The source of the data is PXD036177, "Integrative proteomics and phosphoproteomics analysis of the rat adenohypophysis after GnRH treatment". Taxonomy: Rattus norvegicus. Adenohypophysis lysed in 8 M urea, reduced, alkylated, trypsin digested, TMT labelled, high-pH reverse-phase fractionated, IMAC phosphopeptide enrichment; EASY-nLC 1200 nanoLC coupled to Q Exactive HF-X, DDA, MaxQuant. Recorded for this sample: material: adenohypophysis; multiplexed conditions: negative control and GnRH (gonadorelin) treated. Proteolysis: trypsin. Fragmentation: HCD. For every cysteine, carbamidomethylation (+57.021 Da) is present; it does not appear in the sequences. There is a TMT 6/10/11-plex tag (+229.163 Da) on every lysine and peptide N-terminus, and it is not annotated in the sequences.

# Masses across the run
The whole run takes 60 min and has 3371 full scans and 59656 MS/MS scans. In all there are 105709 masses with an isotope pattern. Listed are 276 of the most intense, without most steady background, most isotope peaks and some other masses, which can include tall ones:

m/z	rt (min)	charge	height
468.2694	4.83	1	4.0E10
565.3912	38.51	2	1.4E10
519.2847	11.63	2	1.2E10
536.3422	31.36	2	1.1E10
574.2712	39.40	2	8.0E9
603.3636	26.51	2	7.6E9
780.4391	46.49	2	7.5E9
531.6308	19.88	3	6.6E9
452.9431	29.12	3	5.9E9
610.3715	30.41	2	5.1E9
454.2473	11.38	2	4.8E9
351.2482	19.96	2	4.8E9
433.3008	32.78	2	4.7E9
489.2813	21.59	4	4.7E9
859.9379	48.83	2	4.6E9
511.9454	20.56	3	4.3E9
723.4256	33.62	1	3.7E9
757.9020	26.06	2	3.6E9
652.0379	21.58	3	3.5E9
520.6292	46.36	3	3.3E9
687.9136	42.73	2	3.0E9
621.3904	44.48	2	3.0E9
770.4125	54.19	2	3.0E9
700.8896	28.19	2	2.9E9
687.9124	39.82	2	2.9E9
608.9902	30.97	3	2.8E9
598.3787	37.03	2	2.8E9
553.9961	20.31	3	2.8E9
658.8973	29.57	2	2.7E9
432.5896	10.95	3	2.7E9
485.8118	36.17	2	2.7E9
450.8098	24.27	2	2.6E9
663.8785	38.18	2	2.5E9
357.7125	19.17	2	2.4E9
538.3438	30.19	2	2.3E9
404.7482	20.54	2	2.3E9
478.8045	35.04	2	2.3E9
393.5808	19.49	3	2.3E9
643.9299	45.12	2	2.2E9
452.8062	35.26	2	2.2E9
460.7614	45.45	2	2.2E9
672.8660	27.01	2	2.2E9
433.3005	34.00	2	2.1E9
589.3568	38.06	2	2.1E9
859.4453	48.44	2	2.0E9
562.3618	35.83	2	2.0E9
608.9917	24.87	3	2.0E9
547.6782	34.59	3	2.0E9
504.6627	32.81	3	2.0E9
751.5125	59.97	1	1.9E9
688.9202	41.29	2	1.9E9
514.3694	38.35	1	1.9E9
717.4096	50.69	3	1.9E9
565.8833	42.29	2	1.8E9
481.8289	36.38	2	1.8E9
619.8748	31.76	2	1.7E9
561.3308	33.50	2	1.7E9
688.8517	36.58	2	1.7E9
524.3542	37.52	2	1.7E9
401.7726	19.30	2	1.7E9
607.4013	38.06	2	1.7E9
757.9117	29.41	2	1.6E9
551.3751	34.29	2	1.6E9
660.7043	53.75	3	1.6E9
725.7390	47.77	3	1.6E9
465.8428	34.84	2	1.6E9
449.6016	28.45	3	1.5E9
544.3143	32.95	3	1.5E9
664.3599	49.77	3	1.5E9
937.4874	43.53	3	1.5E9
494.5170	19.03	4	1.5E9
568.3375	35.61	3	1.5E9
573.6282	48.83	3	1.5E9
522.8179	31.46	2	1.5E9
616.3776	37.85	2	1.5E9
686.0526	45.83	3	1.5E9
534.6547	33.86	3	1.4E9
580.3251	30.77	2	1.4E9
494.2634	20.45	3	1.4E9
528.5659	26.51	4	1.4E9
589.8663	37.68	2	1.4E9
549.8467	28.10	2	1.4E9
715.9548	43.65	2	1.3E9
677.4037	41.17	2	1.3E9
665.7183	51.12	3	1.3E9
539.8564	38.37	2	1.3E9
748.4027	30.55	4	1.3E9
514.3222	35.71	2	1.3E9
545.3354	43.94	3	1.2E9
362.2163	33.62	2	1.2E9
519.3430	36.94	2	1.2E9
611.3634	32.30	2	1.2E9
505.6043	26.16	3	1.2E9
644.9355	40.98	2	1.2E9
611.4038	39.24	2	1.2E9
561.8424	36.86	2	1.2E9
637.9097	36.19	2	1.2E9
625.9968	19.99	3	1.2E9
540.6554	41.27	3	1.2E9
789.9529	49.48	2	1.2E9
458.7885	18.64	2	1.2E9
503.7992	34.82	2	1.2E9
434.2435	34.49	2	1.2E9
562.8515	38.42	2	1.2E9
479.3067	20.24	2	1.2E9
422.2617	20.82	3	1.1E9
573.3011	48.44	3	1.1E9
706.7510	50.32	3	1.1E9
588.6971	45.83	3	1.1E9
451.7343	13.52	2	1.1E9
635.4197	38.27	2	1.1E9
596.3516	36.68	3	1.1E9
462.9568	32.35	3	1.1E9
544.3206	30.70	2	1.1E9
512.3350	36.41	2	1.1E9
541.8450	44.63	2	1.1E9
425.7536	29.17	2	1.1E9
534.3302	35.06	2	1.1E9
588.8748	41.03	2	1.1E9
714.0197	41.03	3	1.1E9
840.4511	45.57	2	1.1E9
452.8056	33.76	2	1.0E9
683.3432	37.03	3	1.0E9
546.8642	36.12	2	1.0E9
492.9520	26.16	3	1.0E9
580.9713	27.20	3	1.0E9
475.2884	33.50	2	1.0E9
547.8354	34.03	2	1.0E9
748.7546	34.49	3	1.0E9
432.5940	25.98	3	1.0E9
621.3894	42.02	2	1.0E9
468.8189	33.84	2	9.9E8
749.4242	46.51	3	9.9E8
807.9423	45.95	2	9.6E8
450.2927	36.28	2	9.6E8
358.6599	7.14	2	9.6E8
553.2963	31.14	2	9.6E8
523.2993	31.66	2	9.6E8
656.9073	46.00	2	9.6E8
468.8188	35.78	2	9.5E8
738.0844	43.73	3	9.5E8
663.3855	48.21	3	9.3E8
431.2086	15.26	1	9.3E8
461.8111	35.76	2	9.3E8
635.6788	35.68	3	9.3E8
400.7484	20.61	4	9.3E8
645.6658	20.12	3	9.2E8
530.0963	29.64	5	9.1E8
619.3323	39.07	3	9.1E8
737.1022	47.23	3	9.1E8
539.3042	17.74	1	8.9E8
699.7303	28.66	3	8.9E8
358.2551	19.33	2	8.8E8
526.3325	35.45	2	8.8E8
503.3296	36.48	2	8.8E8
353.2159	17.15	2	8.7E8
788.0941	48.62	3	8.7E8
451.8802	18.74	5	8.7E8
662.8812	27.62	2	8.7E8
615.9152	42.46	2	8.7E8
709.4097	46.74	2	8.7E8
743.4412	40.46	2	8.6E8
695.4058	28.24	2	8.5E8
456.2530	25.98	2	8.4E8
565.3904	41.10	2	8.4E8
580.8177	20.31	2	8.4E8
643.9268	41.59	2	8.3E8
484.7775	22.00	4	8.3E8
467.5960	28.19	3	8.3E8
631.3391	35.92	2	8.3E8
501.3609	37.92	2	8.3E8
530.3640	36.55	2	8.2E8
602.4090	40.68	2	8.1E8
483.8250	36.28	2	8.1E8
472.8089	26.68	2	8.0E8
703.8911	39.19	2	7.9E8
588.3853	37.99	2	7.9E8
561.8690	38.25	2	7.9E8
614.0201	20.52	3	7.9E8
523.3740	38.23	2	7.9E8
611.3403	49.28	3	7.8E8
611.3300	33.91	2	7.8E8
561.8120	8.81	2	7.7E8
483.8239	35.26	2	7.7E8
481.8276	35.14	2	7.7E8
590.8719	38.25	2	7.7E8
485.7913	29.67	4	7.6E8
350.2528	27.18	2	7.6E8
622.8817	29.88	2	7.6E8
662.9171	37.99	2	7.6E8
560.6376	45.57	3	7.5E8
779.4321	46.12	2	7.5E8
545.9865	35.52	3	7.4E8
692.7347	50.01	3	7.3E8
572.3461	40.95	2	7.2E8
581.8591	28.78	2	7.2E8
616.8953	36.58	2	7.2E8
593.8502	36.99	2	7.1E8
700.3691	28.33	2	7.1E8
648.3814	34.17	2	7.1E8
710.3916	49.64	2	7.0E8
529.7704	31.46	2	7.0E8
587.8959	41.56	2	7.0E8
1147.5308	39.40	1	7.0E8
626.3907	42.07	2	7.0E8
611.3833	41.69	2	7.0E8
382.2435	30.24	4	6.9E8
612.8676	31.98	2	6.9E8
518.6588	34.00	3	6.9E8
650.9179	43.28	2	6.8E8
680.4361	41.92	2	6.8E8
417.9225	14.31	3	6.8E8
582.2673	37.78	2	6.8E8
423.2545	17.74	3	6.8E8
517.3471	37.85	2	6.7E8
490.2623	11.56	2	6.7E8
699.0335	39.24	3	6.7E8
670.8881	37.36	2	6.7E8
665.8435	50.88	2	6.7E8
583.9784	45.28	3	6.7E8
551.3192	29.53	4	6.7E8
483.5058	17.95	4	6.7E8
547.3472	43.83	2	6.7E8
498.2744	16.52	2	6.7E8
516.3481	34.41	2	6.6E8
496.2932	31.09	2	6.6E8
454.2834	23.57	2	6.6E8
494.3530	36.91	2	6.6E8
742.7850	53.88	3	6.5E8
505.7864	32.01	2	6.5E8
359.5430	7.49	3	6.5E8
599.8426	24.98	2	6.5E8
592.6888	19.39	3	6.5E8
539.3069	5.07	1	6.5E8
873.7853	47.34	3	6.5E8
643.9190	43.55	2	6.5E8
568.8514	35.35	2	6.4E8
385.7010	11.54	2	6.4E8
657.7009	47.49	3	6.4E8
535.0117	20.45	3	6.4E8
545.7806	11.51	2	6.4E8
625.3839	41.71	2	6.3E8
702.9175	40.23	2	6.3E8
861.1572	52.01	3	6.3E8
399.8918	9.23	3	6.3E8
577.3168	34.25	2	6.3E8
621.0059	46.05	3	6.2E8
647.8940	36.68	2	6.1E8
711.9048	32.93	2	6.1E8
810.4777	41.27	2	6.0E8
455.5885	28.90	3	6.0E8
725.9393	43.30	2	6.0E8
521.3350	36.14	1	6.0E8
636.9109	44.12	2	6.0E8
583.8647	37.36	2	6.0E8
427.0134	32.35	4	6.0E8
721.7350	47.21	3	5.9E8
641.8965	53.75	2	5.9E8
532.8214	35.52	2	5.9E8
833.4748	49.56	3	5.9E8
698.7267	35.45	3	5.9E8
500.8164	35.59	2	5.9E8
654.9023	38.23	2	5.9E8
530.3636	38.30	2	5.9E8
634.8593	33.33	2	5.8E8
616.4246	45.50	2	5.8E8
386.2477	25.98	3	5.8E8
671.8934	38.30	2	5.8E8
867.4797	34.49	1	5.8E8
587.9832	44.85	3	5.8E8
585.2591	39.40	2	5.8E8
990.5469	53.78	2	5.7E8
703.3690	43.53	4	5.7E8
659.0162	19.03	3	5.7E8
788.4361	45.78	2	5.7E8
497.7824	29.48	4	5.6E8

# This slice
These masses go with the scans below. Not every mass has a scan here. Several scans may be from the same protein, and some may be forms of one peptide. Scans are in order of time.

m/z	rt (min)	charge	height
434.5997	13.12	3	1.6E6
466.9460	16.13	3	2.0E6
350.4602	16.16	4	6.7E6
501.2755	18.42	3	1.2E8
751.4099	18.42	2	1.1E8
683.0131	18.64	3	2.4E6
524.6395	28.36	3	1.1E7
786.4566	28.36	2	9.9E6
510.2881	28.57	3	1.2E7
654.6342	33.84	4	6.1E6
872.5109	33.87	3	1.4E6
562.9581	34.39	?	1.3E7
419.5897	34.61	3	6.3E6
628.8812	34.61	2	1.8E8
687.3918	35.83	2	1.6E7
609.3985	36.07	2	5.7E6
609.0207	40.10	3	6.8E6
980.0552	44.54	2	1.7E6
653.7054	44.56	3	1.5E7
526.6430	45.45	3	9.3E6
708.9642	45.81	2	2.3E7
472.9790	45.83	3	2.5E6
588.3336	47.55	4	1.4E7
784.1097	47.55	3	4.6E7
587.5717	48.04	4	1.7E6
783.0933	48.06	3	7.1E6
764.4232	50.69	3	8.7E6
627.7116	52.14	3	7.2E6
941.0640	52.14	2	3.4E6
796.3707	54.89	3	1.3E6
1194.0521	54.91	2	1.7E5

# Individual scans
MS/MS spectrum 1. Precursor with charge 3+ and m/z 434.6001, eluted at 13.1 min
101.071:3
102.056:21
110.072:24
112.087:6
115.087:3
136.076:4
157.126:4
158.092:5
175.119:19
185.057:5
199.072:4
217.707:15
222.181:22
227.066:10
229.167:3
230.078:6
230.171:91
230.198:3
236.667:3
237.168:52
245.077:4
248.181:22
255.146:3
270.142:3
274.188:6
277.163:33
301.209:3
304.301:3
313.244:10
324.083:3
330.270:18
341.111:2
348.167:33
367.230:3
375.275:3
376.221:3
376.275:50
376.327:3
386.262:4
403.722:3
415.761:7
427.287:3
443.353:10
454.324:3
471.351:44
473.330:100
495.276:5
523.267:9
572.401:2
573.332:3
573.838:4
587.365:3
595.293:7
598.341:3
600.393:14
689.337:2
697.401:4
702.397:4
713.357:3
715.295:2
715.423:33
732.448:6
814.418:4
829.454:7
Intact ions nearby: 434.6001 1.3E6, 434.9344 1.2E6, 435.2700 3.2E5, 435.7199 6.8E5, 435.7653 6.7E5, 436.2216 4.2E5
Peak labels: 376.275 -> y1 +K; 473.330 -> y2 +P; 237.168 -> y2++; 587.365 -> y3 +N; 702.397 -> y4 +D; 600.393 -> b4; 715.423 -> b5 +D; 829.454 -> b6 +N; 697.401 -> b5-H2O; 572.401 -> a4; 230.171 -> whole tag
Suggested sequence: LSLGDNPK
Estimated confidence: 0.40
Could also be: none
Source protein: Ferritin (LOC120099305, A0A8I6AUI2), if the peptide is right

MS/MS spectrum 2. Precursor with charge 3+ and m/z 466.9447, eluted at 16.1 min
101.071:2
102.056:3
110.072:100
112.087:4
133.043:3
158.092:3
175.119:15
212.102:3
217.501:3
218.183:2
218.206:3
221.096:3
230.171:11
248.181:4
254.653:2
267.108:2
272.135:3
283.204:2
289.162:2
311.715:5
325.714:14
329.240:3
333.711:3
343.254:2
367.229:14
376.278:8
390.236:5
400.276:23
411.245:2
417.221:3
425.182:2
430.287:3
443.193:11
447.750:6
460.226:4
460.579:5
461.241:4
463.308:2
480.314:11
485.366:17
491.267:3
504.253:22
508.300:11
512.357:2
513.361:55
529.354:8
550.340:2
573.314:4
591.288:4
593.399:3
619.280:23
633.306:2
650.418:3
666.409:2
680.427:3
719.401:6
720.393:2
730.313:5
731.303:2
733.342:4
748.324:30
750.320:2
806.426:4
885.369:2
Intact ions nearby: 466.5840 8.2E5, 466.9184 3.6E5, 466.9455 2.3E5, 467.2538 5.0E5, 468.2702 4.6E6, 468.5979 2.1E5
Peak labels: 175.119 -> y1 +R; 411.245 -> y3 +HV; 508.300 -> y4 +P; 254.653 -> y4++; 719.401 -> y6 +PN; 806.426 -> y7 +S; 367.229 -> b1 +H; 480.314 -> b2 +I; 593.399 -> b3 +I; 680.427 -> b4 +S; 158.092 -> y1-NH3; 491.267 -> y4-NH3; 110.072 -> H immonium; 112.087 -> R-NH3 immonium; 230.171 -> whole tag
Suggested sequence: HIISPNPHVR
Estimated confidence: 0.99
Could also be: none
Source protein: Ecm29 proteasome adaptor and scaffold (Ecpas, A0A8I6A123)
Likely interfering peptide: LGIHEDSQNR [z=3] - 289.162 -> y2; 400.276 -> b2; 417.221 -> y3; 504.253 -> y4; 513.361 -> b3; 619.280 -> y5; 650.418 -> b4; 748.324 -> y6

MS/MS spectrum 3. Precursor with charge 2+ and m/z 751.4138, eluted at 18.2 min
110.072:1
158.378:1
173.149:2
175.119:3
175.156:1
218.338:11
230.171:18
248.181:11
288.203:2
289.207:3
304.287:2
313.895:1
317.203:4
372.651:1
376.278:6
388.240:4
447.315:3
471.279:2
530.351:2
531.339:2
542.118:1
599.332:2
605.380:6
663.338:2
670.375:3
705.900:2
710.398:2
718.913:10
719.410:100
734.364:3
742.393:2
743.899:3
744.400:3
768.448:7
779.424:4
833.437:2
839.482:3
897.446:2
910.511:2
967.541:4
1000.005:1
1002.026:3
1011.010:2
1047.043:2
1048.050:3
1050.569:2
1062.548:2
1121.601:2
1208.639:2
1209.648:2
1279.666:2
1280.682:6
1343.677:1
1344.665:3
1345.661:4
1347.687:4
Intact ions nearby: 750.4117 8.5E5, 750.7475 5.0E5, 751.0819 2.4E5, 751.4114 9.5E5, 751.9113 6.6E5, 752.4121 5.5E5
Peak labels: 376.278 -> y1 +K; 447.315 -> y2 +A; 605.380 -> y4 +GT; 768.448 -> y5 +Y; 839.482 -> y6 +A; 910.511 -> y7 +A; 967.541 -> y8 +G; 317.203 -> b1 +S; 388.240 -> b2 +A; 663.338 -> b5 +M[+15.9949]GA; 734.364 -> b6 +A; 897.446 -> b7 +Y; 530.351 -> y3-H2O; 531.339 -> y3-NH3; 471.279 -> b3-CH4SO; 599.332 -> b5-CH4SO; 670.375 -> b6-CH4SO; 833.437 -> b7-CH4SO; 1062.548 -> b10-CH4SO; 289.207 -> a1; 719.410 -> parent-CH4SO++; 742.393 -> parent-H2O++; 230.171 -> whole tag
Suggested sequence: SAM[+15.9949]GAAYGTAK
Estimated confidence: 0.90
Could also be: none
Source protein: V-type proton ATPase 16 kDa proteolipid subunit c (Atp6v0c, P63081)

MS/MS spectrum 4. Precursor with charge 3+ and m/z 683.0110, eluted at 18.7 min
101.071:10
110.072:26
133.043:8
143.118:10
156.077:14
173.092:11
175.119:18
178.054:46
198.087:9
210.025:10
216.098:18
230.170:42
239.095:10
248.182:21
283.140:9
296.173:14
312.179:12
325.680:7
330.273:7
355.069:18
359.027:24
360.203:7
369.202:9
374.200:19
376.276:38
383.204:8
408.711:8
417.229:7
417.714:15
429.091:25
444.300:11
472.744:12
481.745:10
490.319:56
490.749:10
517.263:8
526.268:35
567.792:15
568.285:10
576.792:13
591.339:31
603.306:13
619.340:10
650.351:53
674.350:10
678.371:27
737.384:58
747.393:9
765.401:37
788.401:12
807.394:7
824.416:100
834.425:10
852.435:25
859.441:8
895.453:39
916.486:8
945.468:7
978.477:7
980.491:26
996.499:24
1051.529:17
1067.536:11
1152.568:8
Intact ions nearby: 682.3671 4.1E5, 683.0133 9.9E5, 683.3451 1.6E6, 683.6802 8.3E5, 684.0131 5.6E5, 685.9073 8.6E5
Peak labels: 376.276 -> y1 +K; 490.319 -> y2 +N; 650.351 -> y3 +C; 325.680 -> y3++; 737.384 -> y4 +S; 824.416 -> y5 +S; 895.453 -> y6 +A; 996.499 -> y7 +T; 1067.536 -> y8 +A; 444.300 -> b2 +TL; 591.339 -> b3 +M[+15.9949]; 678.371 -> b4 +S; 765.401 -> b5 +S; 852.435 -> b6 +S; 980.491 -> b7 +Q; 1051.529 -> b8 +A; 807.394 -> y5-NH3; 747.393 -> b5-H2O; 834.425 -> b6-H2O; 173.092 -> internal AT; 198.087 -> internal SQ-H2O; 216.098 -> internal SQ; 101.071 -> Q immonium; 133.043 -> C(cam) immonium; 230.170 -> whole tag
Suggested sequence: TLM[+15.9949]SSSQATASSCNK
Estimated confidence: 0.99
Could also be: none
Source protein: Ecm29 proteasome adaptor and scaffold (Ecpas, A0A8I6A123)

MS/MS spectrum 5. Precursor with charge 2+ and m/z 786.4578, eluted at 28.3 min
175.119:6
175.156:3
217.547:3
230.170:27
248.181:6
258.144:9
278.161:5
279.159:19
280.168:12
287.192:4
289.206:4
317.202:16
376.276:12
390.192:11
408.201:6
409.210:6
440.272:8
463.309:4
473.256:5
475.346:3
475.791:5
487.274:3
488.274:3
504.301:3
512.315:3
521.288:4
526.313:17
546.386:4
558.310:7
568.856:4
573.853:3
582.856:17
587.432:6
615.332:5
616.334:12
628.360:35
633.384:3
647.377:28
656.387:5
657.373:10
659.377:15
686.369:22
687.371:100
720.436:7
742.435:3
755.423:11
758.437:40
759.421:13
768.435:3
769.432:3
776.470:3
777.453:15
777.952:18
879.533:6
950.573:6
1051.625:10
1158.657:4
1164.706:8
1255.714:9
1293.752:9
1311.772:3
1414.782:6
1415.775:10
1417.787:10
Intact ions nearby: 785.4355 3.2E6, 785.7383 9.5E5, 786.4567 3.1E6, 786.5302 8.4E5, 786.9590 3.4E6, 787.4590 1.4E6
Peak labels: 376.276 -> y1 +K; 475.346 -> y2 +V; 546.386 -> y3 +A; 776.470 -> y5 +TE; 1158.657 -> y9; 1255.714 -> y10 +P; 628.360 -> y10++; 317.202 -> b1 +S; 289.206 -> a1; 777.453 -> parent-H2O++; 777.952 -> parent-NH3++; 230.170 -> whole tag
Suggested sequence: SPPGQ[+0.9840]VTEAVK
Estimated confidence: 0.85
Could also be: none
Source protein: Aldo-keto reductase family 1 member B1 (Akr1b1, P07943)

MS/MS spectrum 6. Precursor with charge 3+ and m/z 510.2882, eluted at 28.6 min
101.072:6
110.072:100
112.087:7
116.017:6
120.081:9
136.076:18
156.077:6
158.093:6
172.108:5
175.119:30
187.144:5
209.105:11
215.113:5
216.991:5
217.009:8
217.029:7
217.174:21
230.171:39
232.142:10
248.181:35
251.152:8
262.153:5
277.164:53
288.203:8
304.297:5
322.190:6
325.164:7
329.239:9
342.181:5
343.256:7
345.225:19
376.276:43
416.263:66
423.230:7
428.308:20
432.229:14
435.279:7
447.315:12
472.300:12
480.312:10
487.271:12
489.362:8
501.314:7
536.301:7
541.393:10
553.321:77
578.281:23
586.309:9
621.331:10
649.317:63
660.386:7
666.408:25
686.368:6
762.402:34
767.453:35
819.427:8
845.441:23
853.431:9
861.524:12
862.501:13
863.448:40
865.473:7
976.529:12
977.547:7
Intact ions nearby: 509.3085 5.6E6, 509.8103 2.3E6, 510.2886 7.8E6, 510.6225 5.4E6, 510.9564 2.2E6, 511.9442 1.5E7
Peak labels: 175.119 -> y1 +R; 232.142 -> y2 +G; 345.225 -> y3 +I; 416.263 -> y4 +A; 553.321 -> y5 +H; 277.164 -> y5++; 666.408 -> y6 +I; 767.453 -> y7 +T; 578.281 -> b3 +TSC; 649.317 -> b4 +A; 762.402 -> b5 +L; 863.448 -> b6 +T; 976.529 -> b7 +I; 158.093 -> y1-NH3; 215.113 -> y2-NH3; 536.301 -> y5-NH3; 845.441 -> b6-H2O; 209.105 -> internal HA; 251.152 -> internal IH; 322.190 -> internal IHA; 110.072 -> H immonium; 112.087 -> R-NH3 immonium; 230.171 -> whole tag
Suggested sequence: TSCALTIHAIGR
Estimated confidence: 0.99
Could also be: none
Source protein: Ecm29 proteasome adaptor and scaffold (Ecpas, A0A8I6A123)

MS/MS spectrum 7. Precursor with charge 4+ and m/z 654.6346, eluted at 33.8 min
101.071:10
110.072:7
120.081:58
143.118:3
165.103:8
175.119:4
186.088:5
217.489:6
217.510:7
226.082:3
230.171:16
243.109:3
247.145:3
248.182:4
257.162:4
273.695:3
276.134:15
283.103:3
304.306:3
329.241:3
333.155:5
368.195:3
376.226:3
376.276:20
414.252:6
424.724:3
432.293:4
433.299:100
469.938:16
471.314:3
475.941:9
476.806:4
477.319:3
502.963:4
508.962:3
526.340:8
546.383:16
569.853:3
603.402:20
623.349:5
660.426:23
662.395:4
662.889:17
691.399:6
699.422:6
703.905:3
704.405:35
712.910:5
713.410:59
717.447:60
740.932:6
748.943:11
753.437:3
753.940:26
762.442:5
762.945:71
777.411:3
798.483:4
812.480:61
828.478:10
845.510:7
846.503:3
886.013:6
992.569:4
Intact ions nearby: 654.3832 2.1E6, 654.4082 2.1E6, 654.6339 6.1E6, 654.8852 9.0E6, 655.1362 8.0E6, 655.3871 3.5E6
Peak labels: 376.276 -> y1 +K; 433.299 -> y2 +G; 546.383 -> y3 +L; 273.695 -> y3++; 603.402 -> y4 +G; 660.426 -> y5 +G; 717.447 -> y6 +G; 845.510 -> y7 +Q; 992.569 -> y8 +F; 329.241 -> b1 +V; 476.806 -> b4++ +KHE; 526.340 -> b5++ +V; 569.853 -> b6++ +S; 662.889 -> b8++ +GE; 713.410 -> b9++ +T; 475.941 -> b9+++; 762.945 -> b10++ +V; 508.962 -> b10+++; 812.480 -> b11++ +V; 886.013 -> b12++ +F; 828.478 -> y7-NH3; 704.405 -> b9-H2O++; 753.940 -> b10-H2O++; 186.088 -> internal QG; 243.109 -> internal QGG; 247.145 -> internal VF; 276.134 -> internal FQ; 333.155 -> internal FQG; 101.071 -> Q immonium; 110.072 -> H immonium; 120.081 -> F immonium; 230.171 -> whole tag
Suggested sequence: VKHEVSGETVVFQGGGLGK
Estimated confidence: 0.99
Could also be: none
Source protein: Ecm29 proteasome adaptor and scaffold (Ecpas, A0A8I6A123)

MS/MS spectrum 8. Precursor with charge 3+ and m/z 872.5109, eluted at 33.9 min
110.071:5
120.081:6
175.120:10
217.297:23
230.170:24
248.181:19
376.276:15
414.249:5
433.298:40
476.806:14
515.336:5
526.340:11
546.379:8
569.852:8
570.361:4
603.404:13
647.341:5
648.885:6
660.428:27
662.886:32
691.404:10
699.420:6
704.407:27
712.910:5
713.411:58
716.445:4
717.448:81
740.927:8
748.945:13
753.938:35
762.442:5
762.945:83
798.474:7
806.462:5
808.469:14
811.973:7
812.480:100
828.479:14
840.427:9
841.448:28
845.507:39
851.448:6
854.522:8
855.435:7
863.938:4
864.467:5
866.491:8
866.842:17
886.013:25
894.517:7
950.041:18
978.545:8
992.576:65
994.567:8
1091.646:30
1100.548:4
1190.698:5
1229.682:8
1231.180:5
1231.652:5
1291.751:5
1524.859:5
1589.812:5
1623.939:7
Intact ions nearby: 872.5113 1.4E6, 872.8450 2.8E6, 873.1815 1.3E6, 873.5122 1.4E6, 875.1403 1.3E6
Same neutral mass as scan 7, in a different charge state and at about the same time. Shared peaks include scan 7's y1, y2, y3, y4, y5, y6, y7 and y8.
Peak labels: 376.276 -> y1 +K; 433.298 -> y2 +G; 546.379 -> y3 +L; 603.404 -> y4 +G; 660.428 -> y5 +G; 717.448 -> y6 +G; 845.507 -> y7 +Q; 992.576 -> y8 +F; 1091.646 -> y9 +V; 1190.698 -> y10 +V; 1291.751 -> y11 +T; 476.806 -> b4++; 526.340 -> b5++ +V; 569.852 -> b6++ +S; 662.886 -> b8++ +GE; 713.411 -> b9++ +T; 762.945 -> b10++ +V; 1623.939 -> b11 +V; 812.480 -> b11++; 886.013 -> b12++ +F; 950.041 -> b13++ +Q; 978.545 -> b14++ +G; 828.479 -> y7-NH3; 704.407 -> b9-H2O++; 753.938 -> b10-H2O++; 866.842 -> parent-NH3+++; 110.071 -> H immonium; 120.081 -> F immonium; 230.170 -> whole tag
Suggested sequence: VKHEVSGETVVFQGGGLGK
Estimated confidence: 0.99
Could also be: none
Source protein: Ecm29 proteasome adaptor and scaffold (Ecpas, A0A8I6A123)

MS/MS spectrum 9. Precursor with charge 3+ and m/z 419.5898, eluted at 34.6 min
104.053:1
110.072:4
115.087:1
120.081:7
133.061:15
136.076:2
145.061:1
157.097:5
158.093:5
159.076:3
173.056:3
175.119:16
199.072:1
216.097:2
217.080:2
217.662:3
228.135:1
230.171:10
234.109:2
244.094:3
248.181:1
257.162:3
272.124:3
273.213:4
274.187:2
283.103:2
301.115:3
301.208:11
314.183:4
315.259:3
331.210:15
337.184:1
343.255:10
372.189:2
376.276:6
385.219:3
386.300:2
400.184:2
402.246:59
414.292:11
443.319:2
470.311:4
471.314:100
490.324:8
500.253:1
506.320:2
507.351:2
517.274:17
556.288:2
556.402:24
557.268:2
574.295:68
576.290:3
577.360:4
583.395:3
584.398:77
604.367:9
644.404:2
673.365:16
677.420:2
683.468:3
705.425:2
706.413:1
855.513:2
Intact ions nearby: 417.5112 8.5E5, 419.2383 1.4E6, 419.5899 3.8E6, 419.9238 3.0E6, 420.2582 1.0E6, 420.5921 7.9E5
Peak labels: 175.119 -> y1 +R; 274.187 -> y2 +V; 331.210 -> y3 +G; 402.246 -> y4 +A; 517.274 -> y5 +D; 574.295 -> y6 +G; 673.365 -> y7 +V; 337.184 -> y7++; 301.208 -> b1 +A; 414.292 -> b2 +I; 471.314 -> b3 +G; 584.398 -> b4 +I; 683.468 -> b5 +V; 855.513 -> b7 +GD; 158.093 -> y1-NH3; 257.162 -> y2-NH3; 314.183 -> y3-NH3; 385.219 -> y4-NH3; 500.253 -> y5-NH3; 556.288 -> y6-H2O; 557.268 -> y6-NH3; 273.213 -> a1; 386.300 -> a2; 443.319 -> a3; 556.402 -> a4; 145.061 -> internal GD-CO; 157.097 -> internal VG; 173.056 -> internal GD; 228.135 -> internal AGV; 244.094 -> internal GDA; 272.124 -> internal VGD; 301.115 -> internal GDAG; 230.171 -> whole tag
Suggested sequence: AIGIVGDAGVR
Estimated confidence: 0.99
Could also be: none
Source protein: V-type proton ATPase 16 kDa proteolipid subunit c (Atp6v0c, P63081)

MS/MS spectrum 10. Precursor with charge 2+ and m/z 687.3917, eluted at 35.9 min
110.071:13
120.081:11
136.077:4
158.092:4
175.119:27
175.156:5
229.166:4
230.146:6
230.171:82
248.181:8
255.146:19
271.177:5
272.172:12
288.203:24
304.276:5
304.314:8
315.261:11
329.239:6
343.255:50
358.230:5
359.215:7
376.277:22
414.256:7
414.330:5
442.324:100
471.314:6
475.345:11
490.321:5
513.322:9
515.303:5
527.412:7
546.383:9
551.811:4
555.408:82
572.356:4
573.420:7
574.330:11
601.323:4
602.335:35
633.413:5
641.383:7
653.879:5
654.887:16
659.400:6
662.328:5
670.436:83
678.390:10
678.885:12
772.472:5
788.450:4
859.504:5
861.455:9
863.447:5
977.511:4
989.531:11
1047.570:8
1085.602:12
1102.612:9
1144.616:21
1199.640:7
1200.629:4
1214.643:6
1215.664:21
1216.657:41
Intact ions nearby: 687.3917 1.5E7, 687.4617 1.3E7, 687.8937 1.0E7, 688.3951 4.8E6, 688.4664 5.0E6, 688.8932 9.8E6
Peak labels: 175.119 -> y1 +R; 272.172 -> y2 +P; 861.455 -> y7; 1047.570 -> y9 +SV; 414.256 -> b2 +PS; 513.322 -> b3 +V; 641.383 -> b4 +Q; 788.450 -> b5 +F; 989.531 -> b7 +SN; 1102.612 -> b8 +L; 158.092 -> y1-NH3; 255.146 -> y2-NH3; 1085.602 -> b8-NH3; 678.390 -> parent-H2O++; 678.885 -> parent-NH3++; 120.081 -> F immonium; 230.171 -> whole tag
Suggested sequence: PSVQFSNLPR
Estimated confidence: 0.99
Could also be: none
Source protein: DNA damage inducible 1 homolog 2 (Ddi2, A0A8I5Y0Y2)

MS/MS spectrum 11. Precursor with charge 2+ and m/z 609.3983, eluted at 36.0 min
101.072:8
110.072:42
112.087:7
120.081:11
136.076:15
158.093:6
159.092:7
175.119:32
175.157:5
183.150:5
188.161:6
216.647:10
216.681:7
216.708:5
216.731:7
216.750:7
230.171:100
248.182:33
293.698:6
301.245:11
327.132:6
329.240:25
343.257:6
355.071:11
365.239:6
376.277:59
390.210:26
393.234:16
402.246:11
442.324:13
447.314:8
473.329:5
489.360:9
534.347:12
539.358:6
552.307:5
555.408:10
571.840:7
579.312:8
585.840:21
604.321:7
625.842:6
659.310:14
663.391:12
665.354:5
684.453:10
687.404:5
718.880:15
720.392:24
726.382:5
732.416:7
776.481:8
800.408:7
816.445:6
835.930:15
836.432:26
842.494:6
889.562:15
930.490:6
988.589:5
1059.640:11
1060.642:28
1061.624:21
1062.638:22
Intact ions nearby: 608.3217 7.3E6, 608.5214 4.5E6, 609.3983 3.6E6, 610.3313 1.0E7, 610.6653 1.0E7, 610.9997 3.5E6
Peak labels: 376.277 -> y1 +K; 447.314 -> y2 +A; 534.347 -> y3 +S; 663.391 -> y4 +E; 776.481 -> y5 +L; 889.562 -> y6 +L; 329.240 -> b1 +V; 442.324 -> b2 +L; 555.408 -> b3 +L; 684.453 -> b4 +E; 301.245 -> a1; 230.171 -> whole tag
Suggested sequence: VLLESAK
Estimated confidence: 0.99
Could also be: none
Source protein: Heparan-sulfate 6-O-sulfotransferase (Hs6st2, D3ZEK5)

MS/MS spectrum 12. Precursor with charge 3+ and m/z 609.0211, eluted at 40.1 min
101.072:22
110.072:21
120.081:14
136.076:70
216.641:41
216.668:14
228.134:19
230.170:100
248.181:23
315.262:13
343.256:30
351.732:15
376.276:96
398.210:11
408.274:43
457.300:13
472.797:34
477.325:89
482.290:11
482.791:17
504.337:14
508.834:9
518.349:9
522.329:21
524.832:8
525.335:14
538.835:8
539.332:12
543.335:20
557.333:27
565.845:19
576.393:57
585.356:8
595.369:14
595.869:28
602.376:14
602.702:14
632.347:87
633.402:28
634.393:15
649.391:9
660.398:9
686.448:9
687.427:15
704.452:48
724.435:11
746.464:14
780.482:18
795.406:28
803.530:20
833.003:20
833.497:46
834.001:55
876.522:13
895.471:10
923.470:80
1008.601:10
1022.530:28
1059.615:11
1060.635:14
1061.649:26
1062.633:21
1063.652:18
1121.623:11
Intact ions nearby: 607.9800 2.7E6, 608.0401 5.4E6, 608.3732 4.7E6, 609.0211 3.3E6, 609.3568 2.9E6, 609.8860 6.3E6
Peak labels: 376.276 -> y1 +K; 477.325 -> y2 +T; 576.393 -> y3 +V; 704.452 -> y4 +Q; 803.530 -> y5 +V; 343.256 -> b1 +L; 632.347 -> b4 +SSD; 795.406 -> b5 +Y; 923.470 -> b6 +Q; 1022.530 -> b7 +V; 1121.623 -> b8 +V; 686.448 -> y4-H2O; 687.427 -> y4-NH3; 315.262 -> a1; 895.471 -> a6; 228.134 -> internal QV; 101.072 -> Q immonium; 136.076 -> Y immonium; 230.170 -> whole tag
Suggested sequence: LSSDYQVVQVTK
Estimated confidence: 0.99
Could also be: none
Source protein: Poly (ADP-ribose) polymerase family, member 9 (Parp9, A0A8I6AD67)

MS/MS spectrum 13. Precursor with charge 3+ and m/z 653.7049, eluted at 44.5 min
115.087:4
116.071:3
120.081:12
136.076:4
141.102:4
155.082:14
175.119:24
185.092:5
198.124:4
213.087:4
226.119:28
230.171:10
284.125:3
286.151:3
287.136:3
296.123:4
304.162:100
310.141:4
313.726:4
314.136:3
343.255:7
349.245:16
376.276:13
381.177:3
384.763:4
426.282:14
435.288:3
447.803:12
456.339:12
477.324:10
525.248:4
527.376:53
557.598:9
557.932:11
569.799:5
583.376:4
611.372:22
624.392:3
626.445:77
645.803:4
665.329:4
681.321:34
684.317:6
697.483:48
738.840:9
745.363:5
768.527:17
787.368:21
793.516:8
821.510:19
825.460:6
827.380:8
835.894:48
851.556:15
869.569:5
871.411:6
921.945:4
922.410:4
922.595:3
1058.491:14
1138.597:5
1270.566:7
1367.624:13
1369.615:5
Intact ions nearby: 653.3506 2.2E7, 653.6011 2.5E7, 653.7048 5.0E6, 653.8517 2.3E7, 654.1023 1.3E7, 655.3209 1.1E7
Peak labels: 376.276 -> y1 +K; 477.324 -> y2 +T; 624.392 -> y3 +F; 825.460 -> y6 +GSG; 1138.597 -> y9 +PSE; 569.799 -> y9++; 611.372 -> b4; 821.510 -> b6 +PI; 583.376 -> a4; 793.516 -> a6; 120.081 -> F immonium; 230.171 -> whole tag
Suggested sequence: NGPLPIPSEGSGFTK
Estimated confidence: 0.90
Could also be: none
Source protein: Ecm29 proteasome adaptor and scaffold (Ecpas, A0A8I6A123)

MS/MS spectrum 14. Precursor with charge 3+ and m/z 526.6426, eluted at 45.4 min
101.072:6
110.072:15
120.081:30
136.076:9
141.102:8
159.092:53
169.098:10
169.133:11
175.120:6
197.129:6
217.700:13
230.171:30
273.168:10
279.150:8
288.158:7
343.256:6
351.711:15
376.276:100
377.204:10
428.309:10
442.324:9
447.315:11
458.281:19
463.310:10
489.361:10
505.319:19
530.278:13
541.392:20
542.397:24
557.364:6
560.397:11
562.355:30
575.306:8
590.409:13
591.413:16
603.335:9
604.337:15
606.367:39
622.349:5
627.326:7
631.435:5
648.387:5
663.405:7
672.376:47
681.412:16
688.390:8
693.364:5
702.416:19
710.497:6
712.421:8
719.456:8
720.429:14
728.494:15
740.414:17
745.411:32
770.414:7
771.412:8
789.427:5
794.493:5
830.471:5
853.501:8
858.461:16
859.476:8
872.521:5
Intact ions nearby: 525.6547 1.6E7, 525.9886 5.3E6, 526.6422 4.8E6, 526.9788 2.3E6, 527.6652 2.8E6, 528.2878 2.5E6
Peak labels: 376.276 -> y1 +K; 562.355 -> y2 +W; 663.405 -> y3 +T; 720.429 -> y4 +G; 377.204 -> b1 +M[+15.9949]; 575.306 -> b3 +PT; 688.390 -> b4 +L; 745.411 -> b5 +G; 273.168 -> y2-NH3++; 702.416 -> y4-H2O; 351.711 -> y4-H2O++; 872.521 -> y6-H2O; 681.412 -> b5-CH4SO; 794.493 -> b6-CH4SO; 159.092 -> W immonium; 230.171 -> whole tag
Suggested sequence: M[+15.9949]PTLGLGTWK
Estimated confidence: 0.99
Could also be: none
Source protein: Aldo-keto reductase family 1 member B1 (Akr1b1, P07943)

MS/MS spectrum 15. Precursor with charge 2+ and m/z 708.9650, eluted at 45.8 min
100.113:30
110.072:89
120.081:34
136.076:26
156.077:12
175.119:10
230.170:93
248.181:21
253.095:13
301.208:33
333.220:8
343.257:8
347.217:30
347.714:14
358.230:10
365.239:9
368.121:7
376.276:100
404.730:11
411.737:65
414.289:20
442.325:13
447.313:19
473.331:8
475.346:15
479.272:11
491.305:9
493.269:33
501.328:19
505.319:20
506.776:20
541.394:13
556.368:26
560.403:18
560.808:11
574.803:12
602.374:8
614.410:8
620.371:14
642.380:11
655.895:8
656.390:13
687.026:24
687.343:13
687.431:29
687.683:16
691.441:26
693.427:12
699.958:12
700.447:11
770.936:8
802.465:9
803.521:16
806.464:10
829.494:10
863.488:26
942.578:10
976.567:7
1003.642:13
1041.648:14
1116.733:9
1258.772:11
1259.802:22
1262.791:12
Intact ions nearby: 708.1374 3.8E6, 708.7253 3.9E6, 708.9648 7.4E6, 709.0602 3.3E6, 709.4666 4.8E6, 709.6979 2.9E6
Peak labels: 376.276 -> y1 +K; 475.346 -> y2 +V; 803.521 -> y5 +NTL; 1003.642 -> y7 +SI; 1116.733 -> y8 +L; 301.208 -> b1 +A; 414.289 -> b2 +L; 501.328 -> b3 +S; 614.410 -> b4 +I; 829.494 -> b6 +NT; 942.578 -> b7 +L; 1041.648 -> b8 +V; 473.331 -> a3; 699.958 -> parent-H2O++; 700.447 -> parent-NH3++; 230.170 -> whole tag
Suggested sequence: ALSINTLVK
Estimated confidence: 0.99
Could also be: none
Source protein: Ecm29 proteasome adaptor and scaffold (Ecpas, A0A8I6A123)

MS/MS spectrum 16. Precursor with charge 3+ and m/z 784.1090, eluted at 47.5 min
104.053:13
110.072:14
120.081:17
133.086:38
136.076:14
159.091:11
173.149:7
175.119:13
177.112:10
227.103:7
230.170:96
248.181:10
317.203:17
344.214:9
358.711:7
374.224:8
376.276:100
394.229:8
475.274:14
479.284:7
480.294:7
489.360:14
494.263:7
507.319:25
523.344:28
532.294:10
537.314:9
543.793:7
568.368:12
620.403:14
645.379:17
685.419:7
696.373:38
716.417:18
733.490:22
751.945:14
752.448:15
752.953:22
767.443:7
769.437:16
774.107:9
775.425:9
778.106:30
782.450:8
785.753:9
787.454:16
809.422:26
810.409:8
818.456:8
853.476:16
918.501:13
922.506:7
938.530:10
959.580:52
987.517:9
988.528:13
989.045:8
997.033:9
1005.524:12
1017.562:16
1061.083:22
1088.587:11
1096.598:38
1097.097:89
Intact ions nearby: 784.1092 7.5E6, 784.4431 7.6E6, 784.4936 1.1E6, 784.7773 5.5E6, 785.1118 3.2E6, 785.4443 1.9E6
Peak labels: 376.276 -> y1 +K; 507.319 -> y2 +M; 620.403 -> y3 +I; 733.490 -> y4 +L; 959.580 -> y6 +PE; 480.294 -> y6++; 853.476 -> y13++; 938.530 -> y15++ +GI; 989.045 -> y16++ +T; 1017.562 -> y17++ +G; 317.203 -> b1 +S; 374.224 -> b2 +G; 475.274 -> b3 +T; 532.294 -> b4 +G; 645.379 -> b5 +I; 716.417 -> b6 +A; 787.454 -> b7 +A; 918.501 -> b8 +M; 1005.524 -> b9 +S; 696.373 -> b12++ +VMR; 809.422 -> b14++ +PE; 922.506 -> b16++ +LI; 769.437 -> b7-H2O; 987.517 -> b9-H2O; 778.106 -> parent-H2O+++; 227.103 -> internal PE; 104.053 -> M immonium; 230.170 -> whole tag
Suggested sequence: SGTGIAAMSVMRPELIMK
Estimated confidence: 0.99
Could also be: none
Source protein: V-type proton ATPase 16 kDa proteolipid subunit c (Atp6v0c, P63081)

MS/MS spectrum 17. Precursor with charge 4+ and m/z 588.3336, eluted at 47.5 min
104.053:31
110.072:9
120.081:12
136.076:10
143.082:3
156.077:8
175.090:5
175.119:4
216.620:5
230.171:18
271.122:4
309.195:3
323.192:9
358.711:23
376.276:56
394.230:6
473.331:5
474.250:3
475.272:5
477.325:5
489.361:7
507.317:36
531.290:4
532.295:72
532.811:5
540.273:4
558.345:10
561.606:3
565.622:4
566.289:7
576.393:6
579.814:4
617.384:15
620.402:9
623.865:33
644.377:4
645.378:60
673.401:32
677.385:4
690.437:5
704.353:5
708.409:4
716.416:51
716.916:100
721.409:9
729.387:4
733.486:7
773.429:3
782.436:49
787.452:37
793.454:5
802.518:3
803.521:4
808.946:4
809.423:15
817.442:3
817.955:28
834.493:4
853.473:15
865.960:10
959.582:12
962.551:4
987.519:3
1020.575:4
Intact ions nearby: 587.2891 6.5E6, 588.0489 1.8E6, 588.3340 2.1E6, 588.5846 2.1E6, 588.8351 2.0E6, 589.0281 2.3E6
The same neutral mass as scan 16, in a different charge state and at about the same time. Shared peaks include that scan's b7, b14++, y1, y2, y3, y4, y6 and y13++.
Peak labels: 376.276 -> y1 +K; 507.317 -> y2 +M; 620.402 -> y3 +I; 733.486 -> y4 +L; 959.582 -> y6 +PE; 558.345 -> y7++ +R; 623.865 -> y8++ +M; 673.401 -> y9++ +V; 716.916 -> y10++ +S; 782.436 -> y11++ +M; 817.955 -> y12++ +A; 853.473 -> y13++ +A; 475.272 -> b3 +SGT; 532.295 -> b4 +G; 645.378 -> b5 +I; 716.416 -> b6 +A; 787.452 -> b7 +A; 809.423 -> b14++; 865.960 -> b15++ +L; 708.409 -> y10-NH3++; 773.429 -> y11-H2O++; 808.946 -> y12-H2O++; 987.519 -> b9-H2O; 617.384 -> a5; 143.082 -> internal AA; 474.250 -> internal SVMR; 104.053 -> M immonium; 230.171 -> whole tag
Suggested sequence: SGTGIAAMSVMRPELIMK
Estimated confidence: 0.99
Could also be: none
Source protein: V-type proton ATPase 16 kDa proteolipid subunit c (Atp6v0c, P63081)

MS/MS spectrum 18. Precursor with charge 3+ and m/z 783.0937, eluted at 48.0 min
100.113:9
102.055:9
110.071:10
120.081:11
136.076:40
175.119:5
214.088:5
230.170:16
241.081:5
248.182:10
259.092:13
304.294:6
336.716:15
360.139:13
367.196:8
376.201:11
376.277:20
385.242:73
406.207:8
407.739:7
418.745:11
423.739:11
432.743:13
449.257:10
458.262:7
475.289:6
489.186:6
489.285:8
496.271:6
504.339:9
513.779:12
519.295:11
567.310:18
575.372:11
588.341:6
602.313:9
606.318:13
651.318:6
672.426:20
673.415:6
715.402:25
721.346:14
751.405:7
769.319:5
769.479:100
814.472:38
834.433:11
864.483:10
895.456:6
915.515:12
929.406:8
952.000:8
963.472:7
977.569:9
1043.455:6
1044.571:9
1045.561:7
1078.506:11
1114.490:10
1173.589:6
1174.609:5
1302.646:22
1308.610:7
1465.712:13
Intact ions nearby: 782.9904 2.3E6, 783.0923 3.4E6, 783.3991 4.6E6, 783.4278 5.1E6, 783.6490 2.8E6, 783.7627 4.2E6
Peak labels: 376.277 -> y1 +K; 504.339 -> y3 +GA; 575.372 -> y4 +A; 672.426 -> y5 +P; 336.716 -> y5++; 769.479 -> y6 +P; 385.242 -> y6++; 602.313 -> b3 +DAW; 715.402 -> b4 +L; 814.472 -> b5 +V; 915.515 -> b6 +T; 1044.571 -> b7 +E; 1173.589 -> b8 +E; 1302.646 -> b9 +E; 1465.712 -> b10 +Y; 864.483 -> y14-H2O++; 241.081 -> internal EE-H2O; 259.092 -> internal EE; 360.139 -> internal TEE; 489.186 -> internal TEEE; 102.055 -> E immonium; 136.076 -> Y immonium; 230.170 -> whole tag
Suggested sequence: DAWLVTEEEYIPPAGAK
Estimated confidence: 0.99
Could also be: none
Source protein: Ecm29 proteasome adaptor and scaffold (Ecpas, A0A8I6A123)

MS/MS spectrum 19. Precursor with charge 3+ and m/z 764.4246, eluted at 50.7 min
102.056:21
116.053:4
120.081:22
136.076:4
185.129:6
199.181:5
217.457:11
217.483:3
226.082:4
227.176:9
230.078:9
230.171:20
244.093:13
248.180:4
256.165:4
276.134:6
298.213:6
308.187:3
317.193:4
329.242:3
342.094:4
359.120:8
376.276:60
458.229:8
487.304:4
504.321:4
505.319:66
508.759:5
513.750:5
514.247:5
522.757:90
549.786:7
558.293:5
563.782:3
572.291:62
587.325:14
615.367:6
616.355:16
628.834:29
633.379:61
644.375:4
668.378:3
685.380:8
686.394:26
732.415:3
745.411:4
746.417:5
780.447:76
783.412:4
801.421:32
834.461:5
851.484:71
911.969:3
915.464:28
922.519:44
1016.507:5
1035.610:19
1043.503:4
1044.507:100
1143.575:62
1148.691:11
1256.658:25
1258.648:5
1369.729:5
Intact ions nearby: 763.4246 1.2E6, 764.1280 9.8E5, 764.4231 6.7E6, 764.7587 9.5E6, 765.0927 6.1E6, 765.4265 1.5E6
Peak labels: 376.276 -> y1 +K; 505.319 -> y2 +E; 633.379 -> y3 +Q; 317.193 -> y3++; 780.447 -> y4 +F; 851.484 -> y5 +A; 922.519 -> y6 +A; 1035.610 -> y7 +L; 1148.691 -> y8 +L; 329.242 -> b1 +V; 587.325 -> b3 +EE; 686.394 -> b4 +V; 801.421 -> b5 +D; 915.464 -> b6 +N; 1044.507 -> b7 +E; 1143.575 -> b8 +V; 1256.658 -> b9 +L; 487.304 -> y2-H2O; 615.367 -> y3-H2O; 616.355 -> y3-NH3; 308.187 -> y3-H2O++; 834.461 -> y5-NH3; 668.378 -> b4-H2O; 783.412 -> b5-H2O; 1016.507 -> a7; 185.129 -> internal LA; 199.181 -> internal LL-CO; 226.082 -> internal NE-H2O; 227.176 -> internal LL; 230.078 -> internal DN; 244.093 -> internal NE; 256.165 -> internal LAA; 276.134 -> internal FQ; 298.213 -> internal LLA; 359.120 -> internal DNE; 102.056 -> E immonium; 120.081 -> F immonium; 230.171 -> whole tag
Suggested sequence: VEEVDNEVLLAAFQEK
Estimated confidence: 0.99
Could also be: none
Source protein: Poly (ADP-ribose) polymerase family, member 9 (Parp9, A0A8I6AD67)

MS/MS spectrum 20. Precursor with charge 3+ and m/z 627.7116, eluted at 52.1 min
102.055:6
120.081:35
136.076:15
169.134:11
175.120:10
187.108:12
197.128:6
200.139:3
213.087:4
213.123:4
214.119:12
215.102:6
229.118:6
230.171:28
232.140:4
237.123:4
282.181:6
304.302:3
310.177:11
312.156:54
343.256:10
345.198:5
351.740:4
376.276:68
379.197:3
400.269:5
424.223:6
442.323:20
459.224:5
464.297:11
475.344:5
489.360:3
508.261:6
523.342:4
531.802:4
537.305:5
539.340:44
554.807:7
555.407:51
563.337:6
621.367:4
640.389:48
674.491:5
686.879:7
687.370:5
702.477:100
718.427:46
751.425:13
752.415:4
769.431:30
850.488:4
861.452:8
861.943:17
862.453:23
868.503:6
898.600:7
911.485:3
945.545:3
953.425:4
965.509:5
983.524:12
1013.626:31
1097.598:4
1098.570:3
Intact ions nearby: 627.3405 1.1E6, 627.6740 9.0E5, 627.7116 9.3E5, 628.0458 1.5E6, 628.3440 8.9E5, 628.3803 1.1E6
Peak labels: 376.276 -> y1 +K; 539.340 -> y2 +Y; 640.389 -> y3 +T; 769.431 -> y4 +E; 868.503 -> y5 +V; 983.524 -> y6 +D; 343.256 -> b1 +I; 442.323 -> b2 +V; 555.407 -> b3 +I; 702.477 -> b4 +F; 898.600 -> b6 +PV; 1013.626 -> b7 +D; 751.425 -> y4-H2O; 850.488 -> y5-H2O; 965.509 -> y6-H2O; 169.134 -> internal PV-CO; 187.108 -> internal VD-CO; 197.128 -> internal PV; 215.102 -> internal VD; 229.118 -> internal VE; 312.156 -> internal PVD; 459.224 -> internal FPVD; 102.055 -> E immonium; 120.081 -> F immonium; 136.076 -> Y immonium; 230.171 -> whole tag
Suggested sequence: IVIFPVDVETYK
Estimated confidence: 0.99
Could also be: none
Source protein: Poly (ADP-ribose) polymerase family, member 9 (Parp9, A0A8I6AD67)

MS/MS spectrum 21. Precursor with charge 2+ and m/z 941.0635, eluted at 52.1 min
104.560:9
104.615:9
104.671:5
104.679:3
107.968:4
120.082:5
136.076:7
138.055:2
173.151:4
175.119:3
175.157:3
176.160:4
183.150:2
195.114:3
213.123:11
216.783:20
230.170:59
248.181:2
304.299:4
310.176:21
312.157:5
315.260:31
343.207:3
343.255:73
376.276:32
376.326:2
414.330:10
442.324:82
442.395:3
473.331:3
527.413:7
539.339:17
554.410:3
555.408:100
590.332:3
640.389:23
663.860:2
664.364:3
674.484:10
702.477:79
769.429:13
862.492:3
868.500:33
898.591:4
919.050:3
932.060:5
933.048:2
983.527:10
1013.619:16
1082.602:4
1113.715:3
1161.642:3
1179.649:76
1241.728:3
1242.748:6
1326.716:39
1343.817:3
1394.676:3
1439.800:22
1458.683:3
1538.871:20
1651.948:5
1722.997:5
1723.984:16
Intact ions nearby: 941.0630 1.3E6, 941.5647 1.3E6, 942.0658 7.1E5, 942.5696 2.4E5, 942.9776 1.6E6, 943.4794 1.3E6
The same neutral mass as scan 20, at another charge and at about the same time. Recurring here: scan 20's b6, b7, y1, y2, y3, y4, y5 and y6.
Peak labels: 376.276 -> y1 +K; 539.339 -> y2 +Y; 640.389 -> y3 +T; 769.429 -> y4 +E; 868.500 -> y5 +V; 983.527 -> y6 +D; 1082.602 -> y7 +V; 1179.649 -> y8 +P; 590.332 -> y8++; 1326.716 -> y9 +F; 663.860 -> y9++; 1439.800 -> y10 +I; 1538.871 -> y11 +V; 343.255 -> b1 +I; 442.324 -> b2 +V; 555.408 -> b3 +I; 702.477 -> b4 +F; 898.591 -> b6 +PV; 1013.619 -> b7 +D; 1241.728 -> b9 +VE; 1161.642 -> y8-H2O; 315.260 -> a1; 414.330 -> a2; 527.413 -> a3; 674.484 -> a4; 932.060 -> parent-H2O++; 312.157 -> internal PVD; 120.082 -> F immonium; 136.076 -> Y immonium; 230.170 -> whole tag; 664.364 -> y9++ M+1
Suggested sequence: IVIFPVDVETYK
Estimated confidence: 0.99
Could also be: none
Source protein: Poly (ADP-ribose) polymerase family, member 9 (Parp9, A0A8I6AD67)

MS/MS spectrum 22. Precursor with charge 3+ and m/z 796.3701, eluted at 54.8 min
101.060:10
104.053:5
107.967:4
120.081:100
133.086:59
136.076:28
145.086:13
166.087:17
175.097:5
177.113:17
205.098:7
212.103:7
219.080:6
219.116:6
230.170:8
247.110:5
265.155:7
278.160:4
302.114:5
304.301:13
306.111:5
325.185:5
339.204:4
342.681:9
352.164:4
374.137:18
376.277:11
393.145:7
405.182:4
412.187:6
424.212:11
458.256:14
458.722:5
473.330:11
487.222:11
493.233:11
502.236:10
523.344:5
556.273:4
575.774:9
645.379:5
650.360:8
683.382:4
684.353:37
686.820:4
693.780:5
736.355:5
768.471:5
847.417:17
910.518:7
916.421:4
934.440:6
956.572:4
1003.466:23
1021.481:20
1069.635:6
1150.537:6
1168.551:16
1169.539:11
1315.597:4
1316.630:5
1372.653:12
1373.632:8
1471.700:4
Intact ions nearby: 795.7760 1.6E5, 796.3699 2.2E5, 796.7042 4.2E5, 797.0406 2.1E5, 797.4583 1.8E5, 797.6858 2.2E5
Peak labels: 166.087 -> y1 +F; 265.155 -> y2 +V; 412.187 -> y3 +M[+15.9949]; 458.256 -> b2 +NN; 684.353 -> b4 +PE; 847.417 -> b5 +Y; 934.440 -> b6 +S; 1021.481 -> b7 +S; 1168.551 -> b8 +F; 1372.653 -> b10 +FG; 1471.700 -> b11 +V; 1003.466 -> b7-H2O; 1150.537 -> b8-H2O; 205.098 -> internal FG; 212.103 -> internal NP; 219.080 -> internal AM[+15.9949]; 219.116 -> internal M[+15.9949]V-CO; 247.110 -> internal M[+15.9949]V; 306.111 -> internal SAM[+15.9949]; 352.164 -> internal FFG; 393.145 -> internal SSAM[+15.9949]; 405.182 -> internal SAM[+15.9949]V; 104.053 -> M immonium; 120.081 -> F immonium; 136.076 -> Y immonium; 230.170 -> whole tag
Suggested sequence: NNPEYSSFFGVMGASSAM[+15.9949]VF
Estimated confidence: 0.75
Could also be: NNPEYSSFFGVM[+15.9949]GASSAMVF [0.25]
The fragments leave the site open.
Source protein: V-type proton ATPase 16 kDa proteolipid subunit c (Atp6v0c, P63081)

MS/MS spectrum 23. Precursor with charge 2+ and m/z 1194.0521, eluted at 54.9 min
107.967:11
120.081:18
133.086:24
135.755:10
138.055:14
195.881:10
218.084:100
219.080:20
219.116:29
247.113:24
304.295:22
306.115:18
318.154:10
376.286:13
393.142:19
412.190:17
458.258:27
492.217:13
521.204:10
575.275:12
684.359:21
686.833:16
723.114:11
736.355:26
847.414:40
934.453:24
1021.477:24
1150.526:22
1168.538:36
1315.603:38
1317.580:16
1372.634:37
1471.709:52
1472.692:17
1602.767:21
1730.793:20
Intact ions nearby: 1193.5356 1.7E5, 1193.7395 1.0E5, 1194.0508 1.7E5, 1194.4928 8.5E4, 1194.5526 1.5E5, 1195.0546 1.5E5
Peak labels: 412.190 -> y3 +M[+15.9949]VF; 458.258 -> b2 +NN; 684.359 -> b4 +PE; 847.414 -> b5 +Y; 934.453 -> b6 +S; 1021.477 -> b7 +S; 1168.538 -> b8 +F; 1315.603 -> b9 +F; 1372.634 -> b10 +G; 1471.709 -> b11 +V; 1602.767 -> b12 +M; 1730.793 -> b14 +GA; 1150.526 -> b8-H2O; 219.080 -> internal AM[+15.9949]; 219.116 -> internal M[+15.9949]V-CO; 247.113 -> internal M[+15.9949]V; 393.142 -> internal SSAM[+15.9949]; 120.081 -> F immonium
Suggested sequence: NNPEYSSFFGVMGASSAM[+15.9949]VF
Estimated confidence: 0.98
Could also be: none
Source protein: V-type proton ATPase 16 kDa proteolipid subunit c (Atp6v0c, P63081)

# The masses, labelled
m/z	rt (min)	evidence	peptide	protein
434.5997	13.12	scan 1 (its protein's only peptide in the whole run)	LSLGDNPK (only a guess)	Ferritin (A0A8I6AUI2), if the peptide is right (rests on one peptide)
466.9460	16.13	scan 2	HIISPNPHVR	Ecpas
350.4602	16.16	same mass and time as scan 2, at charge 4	HIISPNPHVR	Ecpas
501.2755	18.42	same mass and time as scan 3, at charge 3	SAM[+15.9949]GAAYGTAK	Atp6v0c
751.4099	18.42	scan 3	SAM[+15.9949]GAAYGTAK	Atp6v0c
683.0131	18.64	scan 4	TLM[+15.9949]SSSQATASSCNK	Ecpas
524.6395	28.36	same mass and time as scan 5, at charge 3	SPPGQ[+0.9840]VTEAVK	Akr1b1
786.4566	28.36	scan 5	SPPGQ[+0.9840]VTEAVK	Akr1b1
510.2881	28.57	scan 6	TSCALTIHAIGR	Ecpas
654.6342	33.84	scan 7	VKHEVSGETVVFQGGGLGK	Ecpas
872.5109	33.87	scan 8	VKHEVSGETVVFQGGGLGK	Ecpas
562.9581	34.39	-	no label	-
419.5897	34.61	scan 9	AIGIVGDAGVR	Atp6v0c
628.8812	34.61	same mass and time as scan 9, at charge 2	AIGIVGDAGVR	Atp6v0c
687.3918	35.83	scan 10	PSVQFSNLPR	Ddi2
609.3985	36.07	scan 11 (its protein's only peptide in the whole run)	VLLESAK	Hs6st2 (rests on one peptide)
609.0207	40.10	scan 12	LSSDYQVVQVTK	Parp9
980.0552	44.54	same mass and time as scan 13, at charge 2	NGPLPIPSEGSGFTK	Ecpas
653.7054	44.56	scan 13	NGPLPIPSEGSGFTK	Ecpas
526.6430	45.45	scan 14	M[+15.9949]PTLGLGTWK	Akr1b1
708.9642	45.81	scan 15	ALSINTLVK	Ecpas
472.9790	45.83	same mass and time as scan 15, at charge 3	ALSINTLVK	Ecpas
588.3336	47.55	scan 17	SGTGIAAMSVMRPELIMK	Atp6v0c
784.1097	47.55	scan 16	SGTGIAAMSVMRPELIMK	Atp6v0c
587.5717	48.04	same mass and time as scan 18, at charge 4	DAWLVTEEEYIPPAGAK	Ecpas
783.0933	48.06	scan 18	DAWLVTEEEYIPPAGAK	Ecpas
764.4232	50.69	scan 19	VEEVDNEVLLAAFQEK	Parp9
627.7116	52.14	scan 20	IVIFPVDVETYK	Parp9
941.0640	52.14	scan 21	IVIFPVDVETYK	Parp9
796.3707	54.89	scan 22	NNPEYSSFFGVMGASSAM[+15.9949]VF (site uncertain)	Atp6v0c
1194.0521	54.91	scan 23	NNPEYSSFFGVMGASSAM[+15.9949]VF	Atp6v0c

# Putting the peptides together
- Scans 2, 4, 6, 7, 8, 13, 15 and 18: 7 peptides of Ecm29 proteasome adaptor and scaffold (Ecpas, A0A8I6A123). These scans cover residues 671-685, 862-876, 957-973, 989-998, 1077-1095, 1311-1319 and 1496-1507 of its 1884 residues.
- Scans 3, 9, 16, 17, 22 and 23: 4 peptides of V-type proton ATPase 16 kDa proteolipid subunit c (Atp6v0c, P63081). These scans cover residues 6-54 and 109-119 of its 155 residues.
- Scans 5 and 14: 2 peptides of Aldo-keto reductase family 1 member B1 (Akr1b1, P07943). These scans cover residues 13-33 of its 316 residues.
- Scans 12, 19, 20 and 21: 3 peptides of Poly (ADP-ribose) polymerase family, member 9 (Parp9, A0A8I6AD67). These scans cover residues 440-451, 535-546 and 742-757 of its 930 residues.